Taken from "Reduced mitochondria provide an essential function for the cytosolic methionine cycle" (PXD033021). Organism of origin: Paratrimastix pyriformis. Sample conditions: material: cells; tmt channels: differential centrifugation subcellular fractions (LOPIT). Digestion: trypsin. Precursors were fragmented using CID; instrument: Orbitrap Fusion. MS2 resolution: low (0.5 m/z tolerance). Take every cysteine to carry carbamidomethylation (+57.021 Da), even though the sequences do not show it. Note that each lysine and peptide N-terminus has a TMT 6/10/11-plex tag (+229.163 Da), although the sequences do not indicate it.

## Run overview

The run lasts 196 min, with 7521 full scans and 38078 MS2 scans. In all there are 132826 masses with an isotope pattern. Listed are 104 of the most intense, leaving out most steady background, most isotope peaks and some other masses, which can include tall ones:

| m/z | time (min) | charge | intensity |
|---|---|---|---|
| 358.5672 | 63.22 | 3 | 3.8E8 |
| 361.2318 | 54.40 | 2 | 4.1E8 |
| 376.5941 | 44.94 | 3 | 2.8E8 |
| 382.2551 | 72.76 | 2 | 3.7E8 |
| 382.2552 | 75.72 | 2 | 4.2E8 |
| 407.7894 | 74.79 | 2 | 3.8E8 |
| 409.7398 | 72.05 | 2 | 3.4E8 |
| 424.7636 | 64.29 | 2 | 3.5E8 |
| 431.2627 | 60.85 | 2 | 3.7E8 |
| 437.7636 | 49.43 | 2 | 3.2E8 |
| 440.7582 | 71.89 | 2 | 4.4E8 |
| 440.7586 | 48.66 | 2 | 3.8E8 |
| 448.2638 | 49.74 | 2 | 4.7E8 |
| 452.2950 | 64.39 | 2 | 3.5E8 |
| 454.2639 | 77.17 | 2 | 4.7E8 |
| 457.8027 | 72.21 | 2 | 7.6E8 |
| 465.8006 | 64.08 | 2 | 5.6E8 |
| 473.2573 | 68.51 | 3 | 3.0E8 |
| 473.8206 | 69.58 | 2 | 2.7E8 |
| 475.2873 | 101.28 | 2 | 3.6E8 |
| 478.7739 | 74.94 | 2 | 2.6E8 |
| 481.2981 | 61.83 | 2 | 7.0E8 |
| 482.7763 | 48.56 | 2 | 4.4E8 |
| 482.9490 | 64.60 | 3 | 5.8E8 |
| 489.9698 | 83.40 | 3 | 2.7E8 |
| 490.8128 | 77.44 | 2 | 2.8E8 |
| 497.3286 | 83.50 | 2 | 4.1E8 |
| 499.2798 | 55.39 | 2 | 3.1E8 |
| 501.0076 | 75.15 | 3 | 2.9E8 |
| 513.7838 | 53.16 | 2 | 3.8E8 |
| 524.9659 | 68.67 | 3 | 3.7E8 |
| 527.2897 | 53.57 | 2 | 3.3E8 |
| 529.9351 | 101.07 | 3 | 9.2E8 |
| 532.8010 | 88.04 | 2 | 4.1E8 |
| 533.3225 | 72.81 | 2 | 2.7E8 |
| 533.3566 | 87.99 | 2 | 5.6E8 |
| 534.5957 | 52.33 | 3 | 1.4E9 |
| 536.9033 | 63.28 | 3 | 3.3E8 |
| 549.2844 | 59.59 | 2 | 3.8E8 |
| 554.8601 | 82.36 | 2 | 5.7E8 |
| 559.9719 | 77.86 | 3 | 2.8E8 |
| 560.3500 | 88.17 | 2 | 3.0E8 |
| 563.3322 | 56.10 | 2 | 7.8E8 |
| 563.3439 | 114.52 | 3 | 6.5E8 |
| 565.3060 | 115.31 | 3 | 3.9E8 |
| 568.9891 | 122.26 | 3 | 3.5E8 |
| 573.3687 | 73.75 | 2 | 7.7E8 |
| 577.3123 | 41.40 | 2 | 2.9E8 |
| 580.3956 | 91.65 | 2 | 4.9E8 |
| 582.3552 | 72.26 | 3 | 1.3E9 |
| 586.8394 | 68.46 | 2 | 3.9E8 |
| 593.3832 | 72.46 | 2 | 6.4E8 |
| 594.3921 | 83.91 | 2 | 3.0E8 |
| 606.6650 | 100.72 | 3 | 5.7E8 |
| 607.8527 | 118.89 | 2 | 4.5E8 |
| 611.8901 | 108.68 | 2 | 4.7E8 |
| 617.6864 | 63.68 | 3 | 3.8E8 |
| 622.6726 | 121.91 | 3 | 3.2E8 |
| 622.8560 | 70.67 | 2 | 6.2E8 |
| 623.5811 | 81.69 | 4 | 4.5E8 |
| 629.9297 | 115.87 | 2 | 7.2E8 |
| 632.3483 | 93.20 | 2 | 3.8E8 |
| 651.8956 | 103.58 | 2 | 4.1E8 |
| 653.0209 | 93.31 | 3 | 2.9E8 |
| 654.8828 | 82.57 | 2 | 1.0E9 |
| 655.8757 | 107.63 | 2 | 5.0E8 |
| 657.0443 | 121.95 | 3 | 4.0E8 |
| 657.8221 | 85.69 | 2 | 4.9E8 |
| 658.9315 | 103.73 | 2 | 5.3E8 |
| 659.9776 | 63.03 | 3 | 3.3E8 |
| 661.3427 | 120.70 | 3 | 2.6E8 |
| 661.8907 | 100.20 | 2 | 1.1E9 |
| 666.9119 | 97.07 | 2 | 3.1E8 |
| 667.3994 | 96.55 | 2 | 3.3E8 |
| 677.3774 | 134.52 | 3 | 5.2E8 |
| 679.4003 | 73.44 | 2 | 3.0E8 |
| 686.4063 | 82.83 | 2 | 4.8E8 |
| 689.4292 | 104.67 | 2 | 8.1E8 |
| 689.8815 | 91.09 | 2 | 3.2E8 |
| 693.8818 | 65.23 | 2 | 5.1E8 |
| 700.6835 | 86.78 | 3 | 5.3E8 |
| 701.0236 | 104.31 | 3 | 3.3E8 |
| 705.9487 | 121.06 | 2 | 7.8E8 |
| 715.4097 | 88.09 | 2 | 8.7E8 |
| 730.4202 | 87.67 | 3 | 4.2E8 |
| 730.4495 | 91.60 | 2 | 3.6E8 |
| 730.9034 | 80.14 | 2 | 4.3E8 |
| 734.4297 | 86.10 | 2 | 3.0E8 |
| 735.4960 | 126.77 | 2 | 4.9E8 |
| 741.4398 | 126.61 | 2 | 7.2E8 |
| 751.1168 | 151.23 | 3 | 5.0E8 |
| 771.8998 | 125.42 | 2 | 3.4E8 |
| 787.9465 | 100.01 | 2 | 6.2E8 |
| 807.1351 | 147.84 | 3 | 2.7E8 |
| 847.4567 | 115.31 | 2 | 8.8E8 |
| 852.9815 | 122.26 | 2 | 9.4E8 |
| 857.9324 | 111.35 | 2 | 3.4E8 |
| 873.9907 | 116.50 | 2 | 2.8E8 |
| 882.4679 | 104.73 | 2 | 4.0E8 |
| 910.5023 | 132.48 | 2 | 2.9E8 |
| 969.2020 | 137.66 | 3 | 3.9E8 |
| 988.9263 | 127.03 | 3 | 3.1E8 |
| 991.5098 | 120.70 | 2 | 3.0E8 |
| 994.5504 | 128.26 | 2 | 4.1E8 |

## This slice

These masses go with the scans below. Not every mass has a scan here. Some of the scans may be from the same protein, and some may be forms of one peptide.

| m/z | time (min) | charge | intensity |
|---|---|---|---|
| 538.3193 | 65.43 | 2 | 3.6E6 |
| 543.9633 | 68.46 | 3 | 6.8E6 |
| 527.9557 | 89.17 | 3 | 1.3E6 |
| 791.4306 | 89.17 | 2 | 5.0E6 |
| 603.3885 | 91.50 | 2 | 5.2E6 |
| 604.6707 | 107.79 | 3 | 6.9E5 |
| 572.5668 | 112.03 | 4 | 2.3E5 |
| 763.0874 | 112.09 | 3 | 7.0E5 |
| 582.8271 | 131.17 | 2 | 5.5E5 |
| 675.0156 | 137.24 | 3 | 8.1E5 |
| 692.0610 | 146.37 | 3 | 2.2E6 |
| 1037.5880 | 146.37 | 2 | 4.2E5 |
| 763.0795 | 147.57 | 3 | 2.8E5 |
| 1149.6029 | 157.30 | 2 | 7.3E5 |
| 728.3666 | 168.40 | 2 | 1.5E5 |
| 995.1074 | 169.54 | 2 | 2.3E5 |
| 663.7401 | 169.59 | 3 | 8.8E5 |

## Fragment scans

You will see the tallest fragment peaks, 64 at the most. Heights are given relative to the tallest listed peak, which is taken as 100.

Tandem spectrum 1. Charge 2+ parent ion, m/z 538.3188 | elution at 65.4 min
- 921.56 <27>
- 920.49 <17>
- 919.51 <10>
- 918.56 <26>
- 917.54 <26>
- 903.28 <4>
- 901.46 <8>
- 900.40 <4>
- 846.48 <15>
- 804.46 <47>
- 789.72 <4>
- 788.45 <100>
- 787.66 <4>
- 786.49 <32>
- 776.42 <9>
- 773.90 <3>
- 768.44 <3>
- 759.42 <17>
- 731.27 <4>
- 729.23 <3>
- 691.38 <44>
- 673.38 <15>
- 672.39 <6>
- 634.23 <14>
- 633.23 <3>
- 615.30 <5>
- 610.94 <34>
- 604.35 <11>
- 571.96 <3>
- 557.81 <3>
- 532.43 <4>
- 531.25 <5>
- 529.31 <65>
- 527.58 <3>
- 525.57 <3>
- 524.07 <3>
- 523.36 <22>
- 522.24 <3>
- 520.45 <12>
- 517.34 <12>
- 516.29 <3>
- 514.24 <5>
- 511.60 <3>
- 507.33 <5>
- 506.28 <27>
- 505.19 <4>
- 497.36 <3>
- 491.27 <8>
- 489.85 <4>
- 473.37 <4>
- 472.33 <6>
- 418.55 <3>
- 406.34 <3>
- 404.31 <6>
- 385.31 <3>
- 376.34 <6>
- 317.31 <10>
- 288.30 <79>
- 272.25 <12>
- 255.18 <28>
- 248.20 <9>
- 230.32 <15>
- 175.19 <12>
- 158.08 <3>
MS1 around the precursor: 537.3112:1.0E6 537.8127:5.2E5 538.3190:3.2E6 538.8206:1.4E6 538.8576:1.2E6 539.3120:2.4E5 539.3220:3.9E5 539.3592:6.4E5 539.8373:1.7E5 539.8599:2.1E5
Peak identities: 158.08 is y1-NH3; 175.19 is y1; 255.18 is y2-NH3; 272.25 is y2; 317.31 is b1; 376.34 is a2; 385.31 is y3; 404.31 is b2; 472.33 is y4; 491.27 is b3; 529.31 is precursor-H2O²⁺; 604.35 is b4; 672.39 is y6; 673.38 is b5-H2O; 691.38 is b5; 759.42 is y7; 786.49 is b6-H2O; 787.66 is b6-H2O isotope; 804.46 is b6; 901.46 is b7
Best match: SSSLSIPR
Match probability: 99%

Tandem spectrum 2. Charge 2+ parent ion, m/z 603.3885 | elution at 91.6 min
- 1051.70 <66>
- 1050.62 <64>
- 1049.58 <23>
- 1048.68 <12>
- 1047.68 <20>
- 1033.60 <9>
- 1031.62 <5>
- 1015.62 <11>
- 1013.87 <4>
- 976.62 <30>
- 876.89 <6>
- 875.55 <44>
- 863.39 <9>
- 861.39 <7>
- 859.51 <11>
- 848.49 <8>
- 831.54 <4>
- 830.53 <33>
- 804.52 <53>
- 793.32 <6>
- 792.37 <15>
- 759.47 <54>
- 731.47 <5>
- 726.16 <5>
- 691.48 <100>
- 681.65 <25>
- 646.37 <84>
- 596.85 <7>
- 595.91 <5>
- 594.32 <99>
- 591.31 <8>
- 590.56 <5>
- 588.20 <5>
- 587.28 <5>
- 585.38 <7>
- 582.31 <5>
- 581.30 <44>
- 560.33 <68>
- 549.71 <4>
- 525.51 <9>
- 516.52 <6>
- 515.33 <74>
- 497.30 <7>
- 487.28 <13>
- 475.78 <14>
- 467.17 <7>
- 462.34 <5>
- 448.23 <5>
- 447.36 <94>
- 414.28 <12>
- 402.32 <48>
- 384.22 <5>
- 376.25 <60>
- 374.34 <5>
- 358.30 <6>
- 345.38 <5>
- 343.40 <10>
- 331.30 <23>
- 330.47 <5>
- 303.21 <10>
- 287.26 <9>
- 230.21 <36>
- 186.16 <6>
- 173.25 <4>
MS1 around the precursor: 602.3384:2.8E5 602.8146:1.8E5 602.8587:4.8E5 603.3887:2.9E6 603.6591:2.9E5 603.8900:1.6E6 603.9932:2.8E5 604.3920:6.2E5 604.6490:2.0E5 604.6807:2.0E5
Peak identities: 303.21 is a1; 331.30 is b1; 358.30 is y1-H2O; 374.34 is a2; 376.25 is y1; 384.22 is b2-H2O; 402.32 is b2; 447.36 is y2; 448.23 is y2 isotope; 487.28 is a3; 497.30 is b3-H2O; 515.33 is b3; 516.52 is b3 isotope; 560.33 is y3; 594.32 is precursor-H2O²⁺; 646.37 is b4; 691.48 is y4; 731.47 is a5; 759.47 is b5; 804.52 is y5; 830.53 is b6; 831.54 is b6 isotope; 875.55 is y6
Best match: TALMIAK
Match probability: 99%

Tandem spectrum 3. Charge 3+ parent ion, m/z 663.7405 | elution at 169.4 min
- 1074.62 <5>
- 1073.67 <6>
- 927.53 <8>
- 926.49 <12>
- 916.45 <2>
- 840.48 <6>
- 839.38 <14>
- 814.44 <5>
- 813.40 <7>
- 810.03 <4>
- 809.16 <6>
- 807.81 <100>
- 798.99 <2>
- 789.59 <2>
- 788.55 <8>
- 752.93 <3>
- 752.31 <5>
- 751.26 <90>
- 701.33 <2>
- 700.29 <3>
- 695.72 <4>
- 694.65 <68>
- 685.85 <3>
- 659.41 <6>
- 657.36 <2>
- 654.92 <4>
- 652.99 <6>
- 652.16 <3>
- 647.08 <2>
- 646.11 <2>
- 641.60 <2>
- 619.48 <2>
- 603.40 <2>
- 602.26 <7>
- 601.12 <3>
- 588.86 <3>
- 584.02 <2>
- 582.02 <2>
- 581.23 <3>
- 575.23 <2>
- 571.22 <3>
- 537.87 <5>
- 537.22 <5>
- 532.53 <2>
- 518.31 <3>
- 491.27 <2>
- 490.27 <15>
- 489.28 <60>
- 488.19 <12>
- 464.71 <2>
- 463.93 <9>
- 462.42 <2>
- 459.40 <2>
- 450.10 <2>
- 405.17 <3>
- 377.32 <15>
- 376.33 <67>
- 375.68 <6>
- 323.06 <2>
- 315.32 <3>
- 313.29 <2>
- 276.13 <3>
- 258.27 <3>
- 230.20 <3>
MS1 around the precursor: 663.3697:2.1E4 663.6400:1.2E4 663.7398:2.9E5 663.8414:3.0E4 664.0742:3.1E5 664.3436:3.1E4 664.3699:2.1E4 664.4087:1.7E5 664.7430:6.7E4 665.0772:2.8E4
Peak identities: 376.33 is y1; 377.32 is y1 isotope; 463.93 is b6²⁺; 489.28 is y2; 490.27 is y2 isotope; 532.53 is y7²⁺; 537.22 is b7²⁺; 571.22 is b3; 588.86 is y8²⁺; 602.26 is y3; 603.40 is y3 isotope; 659.41 is y4; 694.65 is b10²⁺; 700.29 is b4; 751.26 is b11²⁺; 788.55 is y5; 789.59 is y5 isotope; 807.81 is b12²⁺; 813.40 is b5; 916.45 is y6; 926.49 is b6; 927.53 is b6 isotope; 1073.67 is b7; 1074.62 is b7 isotope
Best match: EVIEILFQEGLIK
Match probability: 99%

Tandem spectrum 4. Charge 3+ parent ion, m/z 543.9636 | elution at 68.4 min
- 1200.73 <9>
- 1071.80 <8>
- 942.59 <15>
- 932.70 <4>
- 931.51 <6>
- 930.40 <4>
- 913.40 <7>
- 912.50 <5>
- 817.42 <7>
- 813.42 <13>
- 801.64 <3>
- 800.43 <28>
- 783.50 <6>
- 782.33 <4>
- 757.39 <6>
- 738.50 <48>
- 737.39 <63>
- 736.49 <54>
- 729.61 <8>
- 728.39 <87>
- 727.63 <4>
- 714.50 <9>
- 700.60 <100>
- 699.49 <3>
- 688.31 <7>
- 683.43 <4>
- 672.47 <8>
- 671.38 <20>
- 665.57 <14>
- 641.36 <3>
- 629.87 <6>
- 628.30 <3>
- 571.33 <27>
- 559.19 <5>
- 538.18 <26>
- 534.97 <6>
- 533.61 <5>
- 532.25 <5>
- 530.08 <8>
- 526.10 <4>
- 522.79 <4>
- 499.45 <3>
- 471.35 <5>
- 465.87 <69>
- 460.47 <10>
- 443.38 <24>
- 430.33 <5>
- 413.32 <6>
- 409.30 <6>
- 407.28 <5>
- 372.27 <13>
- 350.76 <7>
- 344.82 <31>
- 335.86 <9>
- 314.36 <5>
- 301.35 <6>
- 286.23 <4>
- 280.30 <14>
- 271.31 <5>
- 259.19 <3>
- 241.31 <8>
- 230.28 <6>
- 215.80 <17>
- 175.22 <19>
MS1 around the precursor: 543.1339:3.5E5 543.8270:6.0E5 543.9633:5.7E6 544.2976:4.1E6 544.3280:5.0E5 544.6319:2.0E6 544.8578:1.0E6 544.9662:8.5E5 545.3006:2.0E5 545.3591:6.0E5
Peak identities: 175.22 is y1; 215.80 is y3²⁺; 280.30 is y4²⁺; 301.35 is b1; 314.36 is y2-NH3; 344.82 is y5²⁺; 372.27 is b2; 407.28 is b6²⁺; 409.30 is y6²⁺; 413.32 is y3-NH3; 430.33 is y3; 443.38 is b3; 465.87 is y7²⁺; 538.18 is precursor-H2O³⁺; 571.33 is b4; 629.87 is y10²⁺; 665.57 is y11²⁺; 671.38 is y5-NH3; 672.47 is y5-NH3 isotope; 683.43 is b5-NH3; 688.31 is y5; 700.60 is b5; 728.39 is b11²⁺; 800.43 is y6-NH3; 813.42 is b6; 817.42 is y6; 942.59 is b7; 1071.80 is b8; 1200.73 is b9
Best match: AAAQEIEEEVRR
Match probability: 99%

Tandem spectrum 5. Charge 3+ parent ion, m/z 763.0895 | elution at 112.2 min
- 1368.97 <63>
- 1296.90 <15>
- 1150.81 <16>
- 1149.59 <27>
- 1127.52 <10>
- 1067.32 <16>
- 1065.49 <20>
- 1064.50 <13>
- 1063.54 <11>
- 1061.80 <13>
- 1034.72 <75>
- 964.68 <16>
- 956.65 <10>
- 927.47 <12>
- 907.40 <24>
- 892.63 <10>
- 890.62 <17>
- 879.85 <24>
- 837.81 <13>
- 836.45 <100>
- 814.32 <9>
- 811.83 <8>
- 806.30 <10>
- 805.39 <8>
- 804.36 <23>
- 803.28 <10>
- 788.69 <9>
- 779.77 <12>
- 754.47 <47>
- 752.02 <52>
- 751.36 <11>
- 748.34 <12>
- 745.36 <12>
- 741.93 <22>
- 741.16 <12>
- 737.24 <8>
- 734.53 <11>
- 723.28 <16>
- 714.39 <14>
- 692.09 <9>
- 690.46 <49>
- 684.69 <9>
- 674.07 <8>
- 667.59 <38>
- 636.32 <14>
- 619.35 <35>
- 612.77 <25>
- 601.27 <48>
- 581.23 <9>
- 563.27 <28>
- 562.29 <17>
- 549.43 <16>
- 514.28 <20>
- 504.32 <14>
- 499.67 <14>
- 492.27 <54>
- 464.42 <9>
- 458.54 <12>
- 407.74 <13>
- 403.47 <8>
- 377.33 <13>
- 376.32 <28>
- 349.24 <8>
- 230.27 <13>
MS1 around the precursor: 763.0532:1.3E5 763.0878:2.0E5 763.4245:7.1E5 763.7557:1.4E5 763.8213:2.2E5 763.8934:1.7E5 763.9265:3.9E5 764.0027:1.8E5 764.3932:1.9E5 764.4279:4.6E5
Peak identities: 376.32 is y1; 492.27 is y10³⁺; 504.32 is y2; 667.59 is y3; 804.36 is y4; 805.39 is y4 isotope; 814.32 is b6; 892.63 is b14²⁺; 927.47 is b7; 956.65 is b15²⁺ or y15-H2O²⁺; 1061.80 is y6; 1127.52 is b9
Best match: QSVAQALAEVEQHYQK
Match probability: 99%

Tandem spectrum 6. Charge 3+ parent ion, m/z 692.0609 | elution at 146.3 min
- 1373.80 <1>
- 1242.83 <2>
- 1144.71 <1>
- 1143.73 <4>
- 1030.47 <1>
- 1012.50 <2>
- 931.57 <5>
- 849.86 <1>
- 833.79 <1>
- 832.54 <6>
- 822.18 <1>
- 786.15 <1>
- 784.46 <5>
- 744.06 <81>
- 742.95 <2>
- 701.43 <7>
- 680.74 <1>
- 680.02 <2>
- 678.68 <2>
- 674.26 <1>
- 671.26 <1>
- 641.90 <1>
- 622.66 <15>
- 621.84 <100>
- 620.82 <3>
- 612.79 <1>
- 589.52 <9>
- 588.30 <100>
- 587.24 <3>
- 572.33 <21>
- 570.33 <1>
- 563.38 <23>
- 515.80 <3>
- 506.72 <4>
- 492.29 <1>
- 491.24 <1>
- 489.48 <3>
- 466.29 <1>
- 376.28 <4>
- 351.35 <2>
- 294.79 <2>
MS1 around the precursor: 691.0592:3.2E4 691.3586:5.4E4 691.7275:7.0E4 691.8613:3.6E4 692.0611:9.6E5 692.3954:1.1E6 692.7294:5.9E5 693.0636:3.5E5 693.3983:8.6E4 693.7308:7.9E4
Peak identities: 294.79 is y3²⁺; 376.28 is y1; 506.72 is b7-H2O²⁺; 515.80 is b7²⁺; 563.38 is b8-H2O²⁺; 572.33 is b8²⁺; 588.30 is y3; 621.84 is b9²⁺; 701.43 is y4; 744.06 is b11²⁺; 832.54 is y5; 931.57 is y6; 1143.73 is b8; 1144.71 is b8 isotope; 1242.83 is b9; 1373.80 is b10
Best match: GVVWEETIVMLPDK
Match probability: 99%

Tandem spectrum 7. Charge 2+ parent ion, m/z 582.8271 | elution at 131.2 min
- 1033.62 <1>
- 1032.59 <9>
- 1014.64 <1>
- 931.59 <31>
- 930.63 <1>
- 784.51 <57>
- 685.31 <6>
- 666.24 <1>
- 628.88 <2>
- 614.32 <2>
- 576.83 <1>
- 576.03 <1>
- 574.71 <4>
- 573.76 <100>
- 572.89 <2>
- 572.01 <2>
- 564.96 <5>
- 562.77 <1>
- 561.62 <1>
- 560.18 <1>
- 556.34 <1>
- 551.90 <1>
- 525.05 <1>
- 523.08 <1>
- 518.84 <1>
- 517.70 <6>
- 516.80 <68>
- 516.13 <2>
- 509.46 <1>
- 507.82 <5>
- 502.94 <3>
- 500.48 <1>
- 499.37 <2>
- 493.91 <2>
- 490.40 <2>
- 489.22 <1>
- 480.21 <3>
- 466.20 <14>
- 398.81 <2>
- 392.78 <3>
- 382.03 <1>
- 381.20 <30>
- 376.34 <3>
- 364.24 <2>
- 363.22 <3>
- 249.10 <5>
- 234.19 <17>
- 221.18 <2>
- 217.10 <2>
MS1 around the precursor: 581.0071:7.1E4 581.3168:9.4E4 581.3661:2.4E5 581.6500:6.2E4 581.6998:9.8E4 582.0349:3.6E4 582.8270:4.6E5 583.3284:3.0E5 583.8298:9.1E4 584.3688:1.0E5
Peak identities: 234.19 is y2; 363.22 is y3-H2O; 381.20 is y3; 382.03 is y3 isotope; 480.21 is y4; 499.37 is b3; 573.76 is precursor-H2O²⁺; 685.31 is b5; 784.51 is b6; 931.59 is b7; 1032.59 is b8; 1033.62 is b8 isotope
Best match: GLVDAVFTN
Match probability: 99%

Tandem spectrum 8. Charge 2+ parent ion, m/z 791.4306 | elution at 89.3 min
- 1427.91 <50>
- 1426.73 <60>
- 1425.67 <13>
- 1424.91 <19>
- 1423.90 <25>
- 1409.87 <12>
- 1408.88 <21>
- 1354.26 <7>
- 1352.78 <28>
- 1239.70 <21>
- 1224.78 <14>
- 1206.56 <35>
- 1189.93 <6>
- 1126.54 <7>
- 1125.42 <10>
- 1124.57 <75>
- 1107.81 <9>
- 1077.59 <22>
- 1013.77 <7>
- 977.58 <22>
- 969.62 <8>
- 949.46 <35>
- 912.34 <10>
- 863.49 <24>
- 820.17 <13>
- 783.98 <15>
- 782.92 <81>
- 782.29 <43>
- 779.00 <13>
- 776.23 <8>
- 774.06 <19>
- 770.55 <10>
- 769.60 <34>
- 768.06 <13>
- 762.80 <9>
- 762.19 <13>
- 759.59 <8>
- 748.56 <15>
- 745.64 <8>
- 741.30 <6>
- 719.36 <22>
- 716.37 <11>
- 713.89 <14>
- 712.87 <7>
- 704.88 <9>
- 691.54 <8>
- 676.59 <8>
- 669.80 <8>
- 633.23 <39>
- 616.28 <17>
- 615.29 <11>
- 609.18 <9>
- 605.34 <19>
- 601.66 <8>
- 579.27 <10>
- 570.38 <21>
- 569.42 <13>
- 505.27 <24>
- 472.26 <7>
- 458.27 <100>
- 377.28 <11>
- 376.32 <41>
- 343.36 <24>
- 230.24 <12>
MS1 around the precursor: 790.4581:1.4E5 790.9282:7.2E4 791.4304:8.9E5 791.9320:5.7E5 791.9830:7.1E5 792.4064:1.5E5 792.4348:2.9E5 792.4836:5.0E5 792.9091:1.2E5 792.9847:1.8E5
Peak identities: 343.36 is b1; 376.32 is y1; 377.28 is y1 isotope; 458.27 is b2; 505.27 is y2; 605.34 is b3; 615.29 is y3-H2O; 616.28 is y3-NH3; 633.23 is y3; 719.36 is b4; 782.29 is precursor-H2O²⁺; 863.49 is y5; 949.46 is b6; 977.58 is y6; 1077.59 is b7; 1124.57 is y7; 1125.42 is y7 isotope; 1206.56 is b8; 1239.70 is y8
Best match: LDFNTEQEK
Match probability: 99%

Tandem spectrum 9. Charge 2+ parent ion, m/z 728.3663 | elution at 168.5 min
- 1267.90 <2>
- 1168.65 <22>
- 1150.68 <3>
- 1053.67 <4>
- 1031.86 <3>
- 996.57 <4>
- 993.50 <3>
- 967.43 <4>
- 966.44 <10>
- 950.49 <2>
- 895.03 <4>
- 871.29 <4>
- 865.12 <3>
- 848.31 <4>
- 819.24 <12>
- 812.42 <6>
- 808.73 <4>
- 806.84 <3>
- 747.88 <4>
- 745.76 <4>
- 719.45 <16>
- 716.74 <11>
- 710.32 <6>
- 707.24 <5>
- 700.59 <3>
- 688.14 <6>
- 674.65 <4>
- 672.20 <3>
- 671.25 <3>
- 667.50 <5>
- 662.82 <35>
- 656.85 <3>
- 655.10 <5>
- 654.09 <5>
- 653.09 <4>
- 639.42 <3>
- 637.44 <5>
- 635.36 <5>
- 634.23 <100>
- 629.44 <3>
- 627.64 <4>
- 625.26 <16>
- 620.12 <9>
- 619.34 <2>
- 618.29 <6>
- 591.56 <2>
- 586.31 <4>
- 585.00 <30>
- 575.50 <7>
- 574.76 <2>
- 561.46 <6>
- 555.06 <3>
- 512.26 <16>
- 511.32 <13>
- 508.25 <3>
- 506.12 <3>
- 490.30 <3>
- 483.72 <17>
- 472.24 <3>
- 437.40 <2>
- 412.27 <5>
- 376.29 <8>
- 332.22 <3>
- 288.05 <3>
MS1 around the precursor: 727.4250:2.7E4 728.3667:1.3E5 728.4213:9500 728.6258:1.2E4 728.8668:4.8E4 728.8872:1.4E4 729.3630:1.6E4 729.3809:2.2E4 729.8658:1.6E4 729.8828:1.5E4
Peak identities: 288.05 is y3; 490.30 is y5; 719.45 is precursor-H2O²⁺; 819.24 is b5; 966.44 is b6; 967.43 is b6 isotope; 1053.67 is b7; 1168.65 is b8
Best match: ELSEMFSDVGL
Match probability: 90%

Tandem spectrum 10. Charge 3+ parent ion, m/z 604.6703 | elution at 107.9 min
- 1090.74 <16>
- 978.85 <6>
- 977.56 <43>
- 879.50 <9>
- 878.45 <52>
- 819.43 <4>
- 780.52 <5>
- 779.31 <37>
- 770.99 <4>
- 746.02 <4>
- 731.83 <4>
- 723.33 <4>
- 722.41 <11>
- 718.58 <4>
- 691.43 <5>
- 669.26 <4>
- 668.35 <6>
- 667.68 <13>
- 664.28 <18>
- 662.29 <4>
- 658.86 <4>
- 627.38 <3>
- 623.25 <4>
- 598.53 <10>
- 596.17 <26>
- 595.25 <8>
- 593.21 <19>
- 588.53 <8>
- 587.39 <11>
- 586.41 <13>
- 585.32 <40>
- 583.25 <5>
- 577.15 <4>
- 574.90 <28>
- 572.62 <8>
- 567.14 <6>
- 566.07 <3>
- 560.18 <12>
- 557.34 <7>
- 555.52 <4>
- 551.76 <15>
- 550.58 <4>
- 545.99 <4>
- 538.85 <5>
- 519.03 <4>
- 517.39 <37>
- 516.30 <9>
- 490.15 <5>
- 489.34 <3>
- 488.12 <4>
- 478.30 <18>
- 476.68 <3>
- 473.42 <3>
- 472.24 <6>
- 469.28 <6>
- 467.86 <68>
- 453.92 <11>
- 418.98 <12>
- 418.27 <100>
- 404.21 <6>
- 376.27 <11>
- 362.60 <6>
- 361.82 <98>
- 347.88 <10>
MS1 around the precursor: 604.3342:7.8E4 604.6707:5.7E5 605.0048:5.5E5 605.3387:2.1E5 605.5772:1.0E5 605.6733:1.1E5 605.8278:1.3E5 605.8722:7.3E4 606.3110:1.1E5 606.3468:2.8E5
Peak identities: 361.82 is b6²⁺; 418.27 is b7²⁺; 467.86 is b8²⁺; 472.24 is b4; 478.30 is y4; 517.39 is b9²⁺; 545.99 is y10²⁺; 574.90 is b10²⁺; 585.32 is b5; 586.41 is b5 isotope; 593.21 is y5; 664.28 is y6; 667.68 is b12²⁺; 722.41 is b6; 723.33 is b6 isotope; 746.02 is b14²⁺; 779.31 is y7; 819.43 is b15²⁺; 878.45 is y8; 879.50 is y8 isotope; 977.56 is y9; 1090.74 is y10
Best match: GGAGLHLVVDADGVFR
Match probability: 99%

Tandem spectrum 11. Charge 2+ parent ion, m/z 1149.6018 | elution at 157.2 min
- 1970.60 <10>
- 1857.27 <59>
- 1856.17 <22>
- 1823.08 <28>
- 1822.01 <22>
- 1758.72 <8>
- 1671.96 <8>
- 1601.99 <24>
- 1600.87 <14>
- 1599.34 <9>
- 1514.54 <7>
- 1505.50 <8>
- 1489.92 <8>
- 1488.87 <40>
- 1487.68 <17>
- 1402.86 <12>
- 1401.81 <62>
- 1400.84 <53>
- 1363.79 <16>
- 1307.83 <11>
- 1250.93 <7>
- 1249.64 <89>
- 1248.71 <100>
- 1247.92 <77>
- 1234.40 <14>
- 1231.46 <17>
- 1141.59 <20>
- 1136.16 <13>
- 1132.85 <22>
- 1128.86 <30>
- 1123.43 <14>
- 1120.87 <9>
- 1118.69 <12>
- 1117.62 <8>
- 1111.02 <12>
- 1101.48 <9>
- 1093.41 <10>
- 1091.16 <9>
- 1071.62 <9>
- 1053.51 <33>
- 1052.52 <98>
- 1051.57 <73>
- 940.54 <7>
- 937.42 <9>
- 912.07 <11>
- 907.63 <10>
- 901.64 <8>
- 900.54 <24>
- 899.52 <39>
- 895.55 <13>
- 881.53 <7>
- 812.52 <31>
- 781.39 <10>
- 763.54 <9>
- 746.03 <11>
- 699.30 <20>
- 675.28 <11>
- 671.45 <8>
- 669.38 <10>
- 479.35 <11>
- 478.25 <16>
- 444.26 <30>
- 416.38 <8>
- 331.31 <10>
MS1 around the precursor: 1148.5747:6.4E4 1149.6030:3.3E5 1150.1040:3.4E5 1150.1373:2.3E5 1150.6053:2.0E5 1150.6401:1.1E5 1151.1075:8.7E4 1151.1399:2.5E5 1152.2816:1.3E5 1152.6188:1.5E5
Peak identities: 331.31 is b1; 478.25 is b2; 675.28 is y6; 1051.57 is b7; 1247.92 is y11
Best match: TFPFTLDPFQEASVNSIR
Match probability: 55%

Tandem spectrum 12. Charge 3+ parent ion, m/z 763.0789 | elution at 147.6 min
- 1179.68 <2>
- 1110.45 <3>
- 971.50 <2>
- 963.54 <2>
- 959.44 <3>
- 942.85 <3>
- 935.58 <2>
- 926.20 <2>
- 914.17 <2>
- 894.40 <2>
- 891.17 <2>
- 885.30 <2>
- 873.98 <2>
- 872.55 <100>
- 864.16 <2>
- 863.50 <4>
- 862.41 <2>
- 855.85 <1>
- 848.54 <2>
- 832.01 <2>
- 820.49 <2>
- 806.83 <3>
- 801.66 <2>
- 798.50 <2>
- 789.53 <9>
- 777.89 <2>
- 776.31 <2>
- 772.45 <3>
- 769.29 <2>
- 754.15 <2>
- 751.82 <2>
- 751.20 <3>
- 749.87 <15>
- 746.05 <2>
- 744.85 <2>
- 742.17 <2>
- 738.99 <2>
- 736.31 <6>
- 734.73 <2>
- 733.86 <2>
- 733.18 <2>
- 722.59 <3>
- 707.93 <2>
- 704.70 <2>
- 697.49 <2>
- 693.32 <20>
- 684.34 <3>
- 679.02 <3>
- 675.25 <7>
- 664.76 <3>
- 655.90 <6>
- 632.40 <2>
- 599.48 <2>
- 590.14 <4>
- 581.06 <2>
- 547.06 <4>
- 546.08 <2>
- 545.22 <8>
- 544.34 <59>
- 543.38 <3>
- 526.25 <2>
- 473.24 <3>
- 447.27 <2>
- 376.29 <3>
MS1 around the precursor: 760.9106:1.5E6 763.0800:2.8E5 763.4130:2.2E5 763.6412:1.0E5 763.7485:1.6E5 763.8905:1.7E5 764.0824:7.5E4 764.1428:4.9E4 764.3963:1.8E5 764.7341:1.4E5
Peak identities: 376.29 is y1; 543.38 is b3-H2O; 544.34 is y3; 545.22 is y3 isotope; 599.48 is b9²⁺; 664.76 is b10²⁺; 675.25 is y4; 693.32 is b11²⁺; 749.87 is b12²⁺; 772.45 is y5-NH3; 789.53 is y5; 806.83 is b13²⁺; 862.41 is b6; 872.55 is b14²⁺; 959.44 is y7; 963.54 is b7; 1110.45 is b8
Best match: ALFATETFSMGLNMPAK
Match probability: 99%

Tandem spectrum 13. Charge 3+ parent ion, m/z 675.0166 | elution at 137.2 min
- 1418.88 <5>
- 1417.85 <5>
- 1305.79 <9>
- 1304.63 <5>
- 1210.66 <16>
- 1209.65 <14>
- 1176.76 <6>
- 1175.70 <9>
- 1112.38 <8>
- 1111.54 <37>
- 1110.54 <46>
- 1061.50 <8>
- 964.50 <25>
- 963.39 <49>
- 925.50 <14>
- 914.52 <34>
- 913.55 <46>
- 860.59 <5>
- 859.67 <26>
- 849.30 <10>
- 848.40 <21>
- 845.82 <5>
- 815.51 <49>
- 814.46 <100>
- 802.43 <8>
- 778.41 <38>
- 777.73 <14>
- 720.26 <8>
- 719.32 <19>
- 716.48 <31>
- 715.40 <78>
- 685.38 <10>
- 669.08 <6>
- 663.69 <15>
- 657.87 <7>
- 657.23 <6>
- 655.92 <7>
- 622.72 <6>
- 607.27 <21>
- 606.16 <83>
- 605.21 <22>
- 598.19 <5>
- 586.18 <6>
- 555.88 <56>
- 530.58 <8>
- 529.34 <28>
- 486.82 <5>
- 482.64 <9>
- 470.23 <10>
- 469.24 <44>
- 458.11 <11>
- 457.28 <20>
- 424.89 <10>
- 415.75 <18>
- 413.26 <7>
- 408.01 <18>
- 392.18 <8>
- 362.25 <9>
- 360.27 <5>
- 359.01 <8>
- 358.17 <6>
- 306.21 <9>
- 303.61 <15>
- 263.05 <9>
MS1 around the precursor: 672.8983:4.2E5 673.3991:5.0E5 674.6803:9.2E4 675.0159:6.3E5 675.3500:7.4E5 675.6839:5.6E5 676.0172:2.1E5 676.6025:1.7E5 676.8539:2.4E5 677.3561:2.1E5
Peak identities: 303.61 is y4²⁺; 306.21 is y2; 358.17 is b4²⁺; 360.27 is y5²⁺; 424.89 is y6²⁺; 457.28 is b6²⁺; 469.24 is y3; 470.23 is y3 isotope; 482.64 is y7²⁺; 529.34 is b3; 555.88 is y8²⁺; 605.21 is y9²⁺; 606.16 is y4; 607.27 is y4 isotope; 669.08 is precursor-H2O³⁺; 715.40 is b4; 716.48 is b4 isotope; 719.32 is y5; 720.26 is y5 isotope; 778.41 is b11²⁺; 814.46 is b5; 815.51 is b5 isotope; 848.40 is y6; 849.30 is y6 isotope; 859.67 is b12²⁺; 913.55 is b6; 914.52 is b6 isotope; 963.39 is y7; 964.50 is y7 isotope; 1110.54 is y8; 1111.54 is y8 isotope; 1175.70 is b8; 1176.76 is b8 isotope; 1209.65 is y9; 1304.63 is b9; 1417.85 is b10; 1418.88 is b10 isotope
Best match: EVAWVVFDEIHYMR
Match probability: 99%

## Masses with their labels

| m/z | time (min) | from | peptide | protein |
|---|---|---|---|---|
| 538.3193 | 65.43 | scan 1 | SSSLSIPR | MFS-type transporter (A0ABQ8UQ13) |
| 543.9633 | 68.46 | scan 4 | AAAQEIEEEVRR | MFS-type transporter (A0ABQ8UQ13) |
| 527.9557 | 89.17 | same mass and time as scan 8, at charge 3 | LDFNTEQEK | ATP-dependent RNA helicase DOB1 (A0ABQ8UMG4) |
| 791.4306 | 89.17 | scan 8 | LDFNTEQEK | ATP-dependent RNA helicase DOB1 (A0ABQ8UMG4) |
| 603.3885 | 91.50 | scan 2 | TALMIAK | ATP-dependent RNA helicase DOB1 (A0ABQ8UMG4) |
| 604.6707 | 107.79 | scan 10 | GGAGLHLVVDADGVFR | ATP-dependent RNA helicase DOB1 (A0ABQ8UMG4) |
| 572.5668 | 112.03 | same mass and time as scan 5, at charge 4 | QSVAQALAEVEQHYQK | ATP-dependent RNA helicase DOB1 (A0ABQ8UMG4) |
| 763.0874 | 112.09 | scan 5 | QSVAQALAEVEQHYQK | ATP-dependent RNA helicase DOB1 (A0ABQ8UMG4) |
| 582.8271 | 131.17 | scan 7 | GLVDAVFTN | ATP-dependent RNA helicase DOB1 (A0ABQ8UMG4) |
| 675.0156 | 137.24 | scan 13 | EVAWVVFDEIHYMR | ATP-dependent RNA helicase DOB1 (A0ABQ8UMG4) |
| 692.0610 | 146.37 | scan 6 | GVVWEETIVMLPDK | ATP-dependent RNA helicase DOB1 (A0ABQ8UMG4) |
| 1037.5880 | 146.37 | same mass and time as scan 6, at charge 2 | GVVWEETIVMLPDK | ATP-dependent RNA helicase DOB1 (A0ABQ8UMG4) |
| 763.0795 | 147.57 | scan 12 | ALFATETFSMGLNMPAK | ATP-dependent RNA helicase DOB1 (A0ABQ8UMG4) |
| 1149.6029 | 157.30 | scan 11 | TFPFTLDPFQEASVNSIR (uncertain) | ATP-dependent RNA helicase DOB1 (A0ABQ8UMG4), if the peptide is right |
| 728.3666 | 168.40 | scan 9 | ELSEMFSDVGL | ATP-dependent RNA helicase DOB1 (A0ABQ8UMG4) |
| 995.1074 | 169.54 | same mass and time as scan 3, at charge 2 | EVIEILFQEGLIK | ATP-dependent RNA helicase DOB1 (A0ABQ8UMG4) |
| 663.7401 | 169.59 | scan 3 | EVIEILFQEGLIK | ATP-dependent RNA helicase DOB1 (A0ABQ8UMG4) |

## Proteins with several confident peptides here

- Scans 1 and 4: 2 peptides of MFS-type transporter (PAPYR_2293, A0ABQ8UQ13). These scans cover residues 203-214 and 609-616 of its 2582 residues.
- Scans 2, 3, 5, 6, 7, 8, 9, 10, 12 and 13: 10 peptides of ATP-dependent RNA helicase DOB1 (PAPYR_3393, A0ABQ8UMG4). These scans cover residues 167-177, 211-224, 253-266, 314-329, 396-420, 459-488 and 875-890 of its 1175 residues. Scan 11 may belong here too.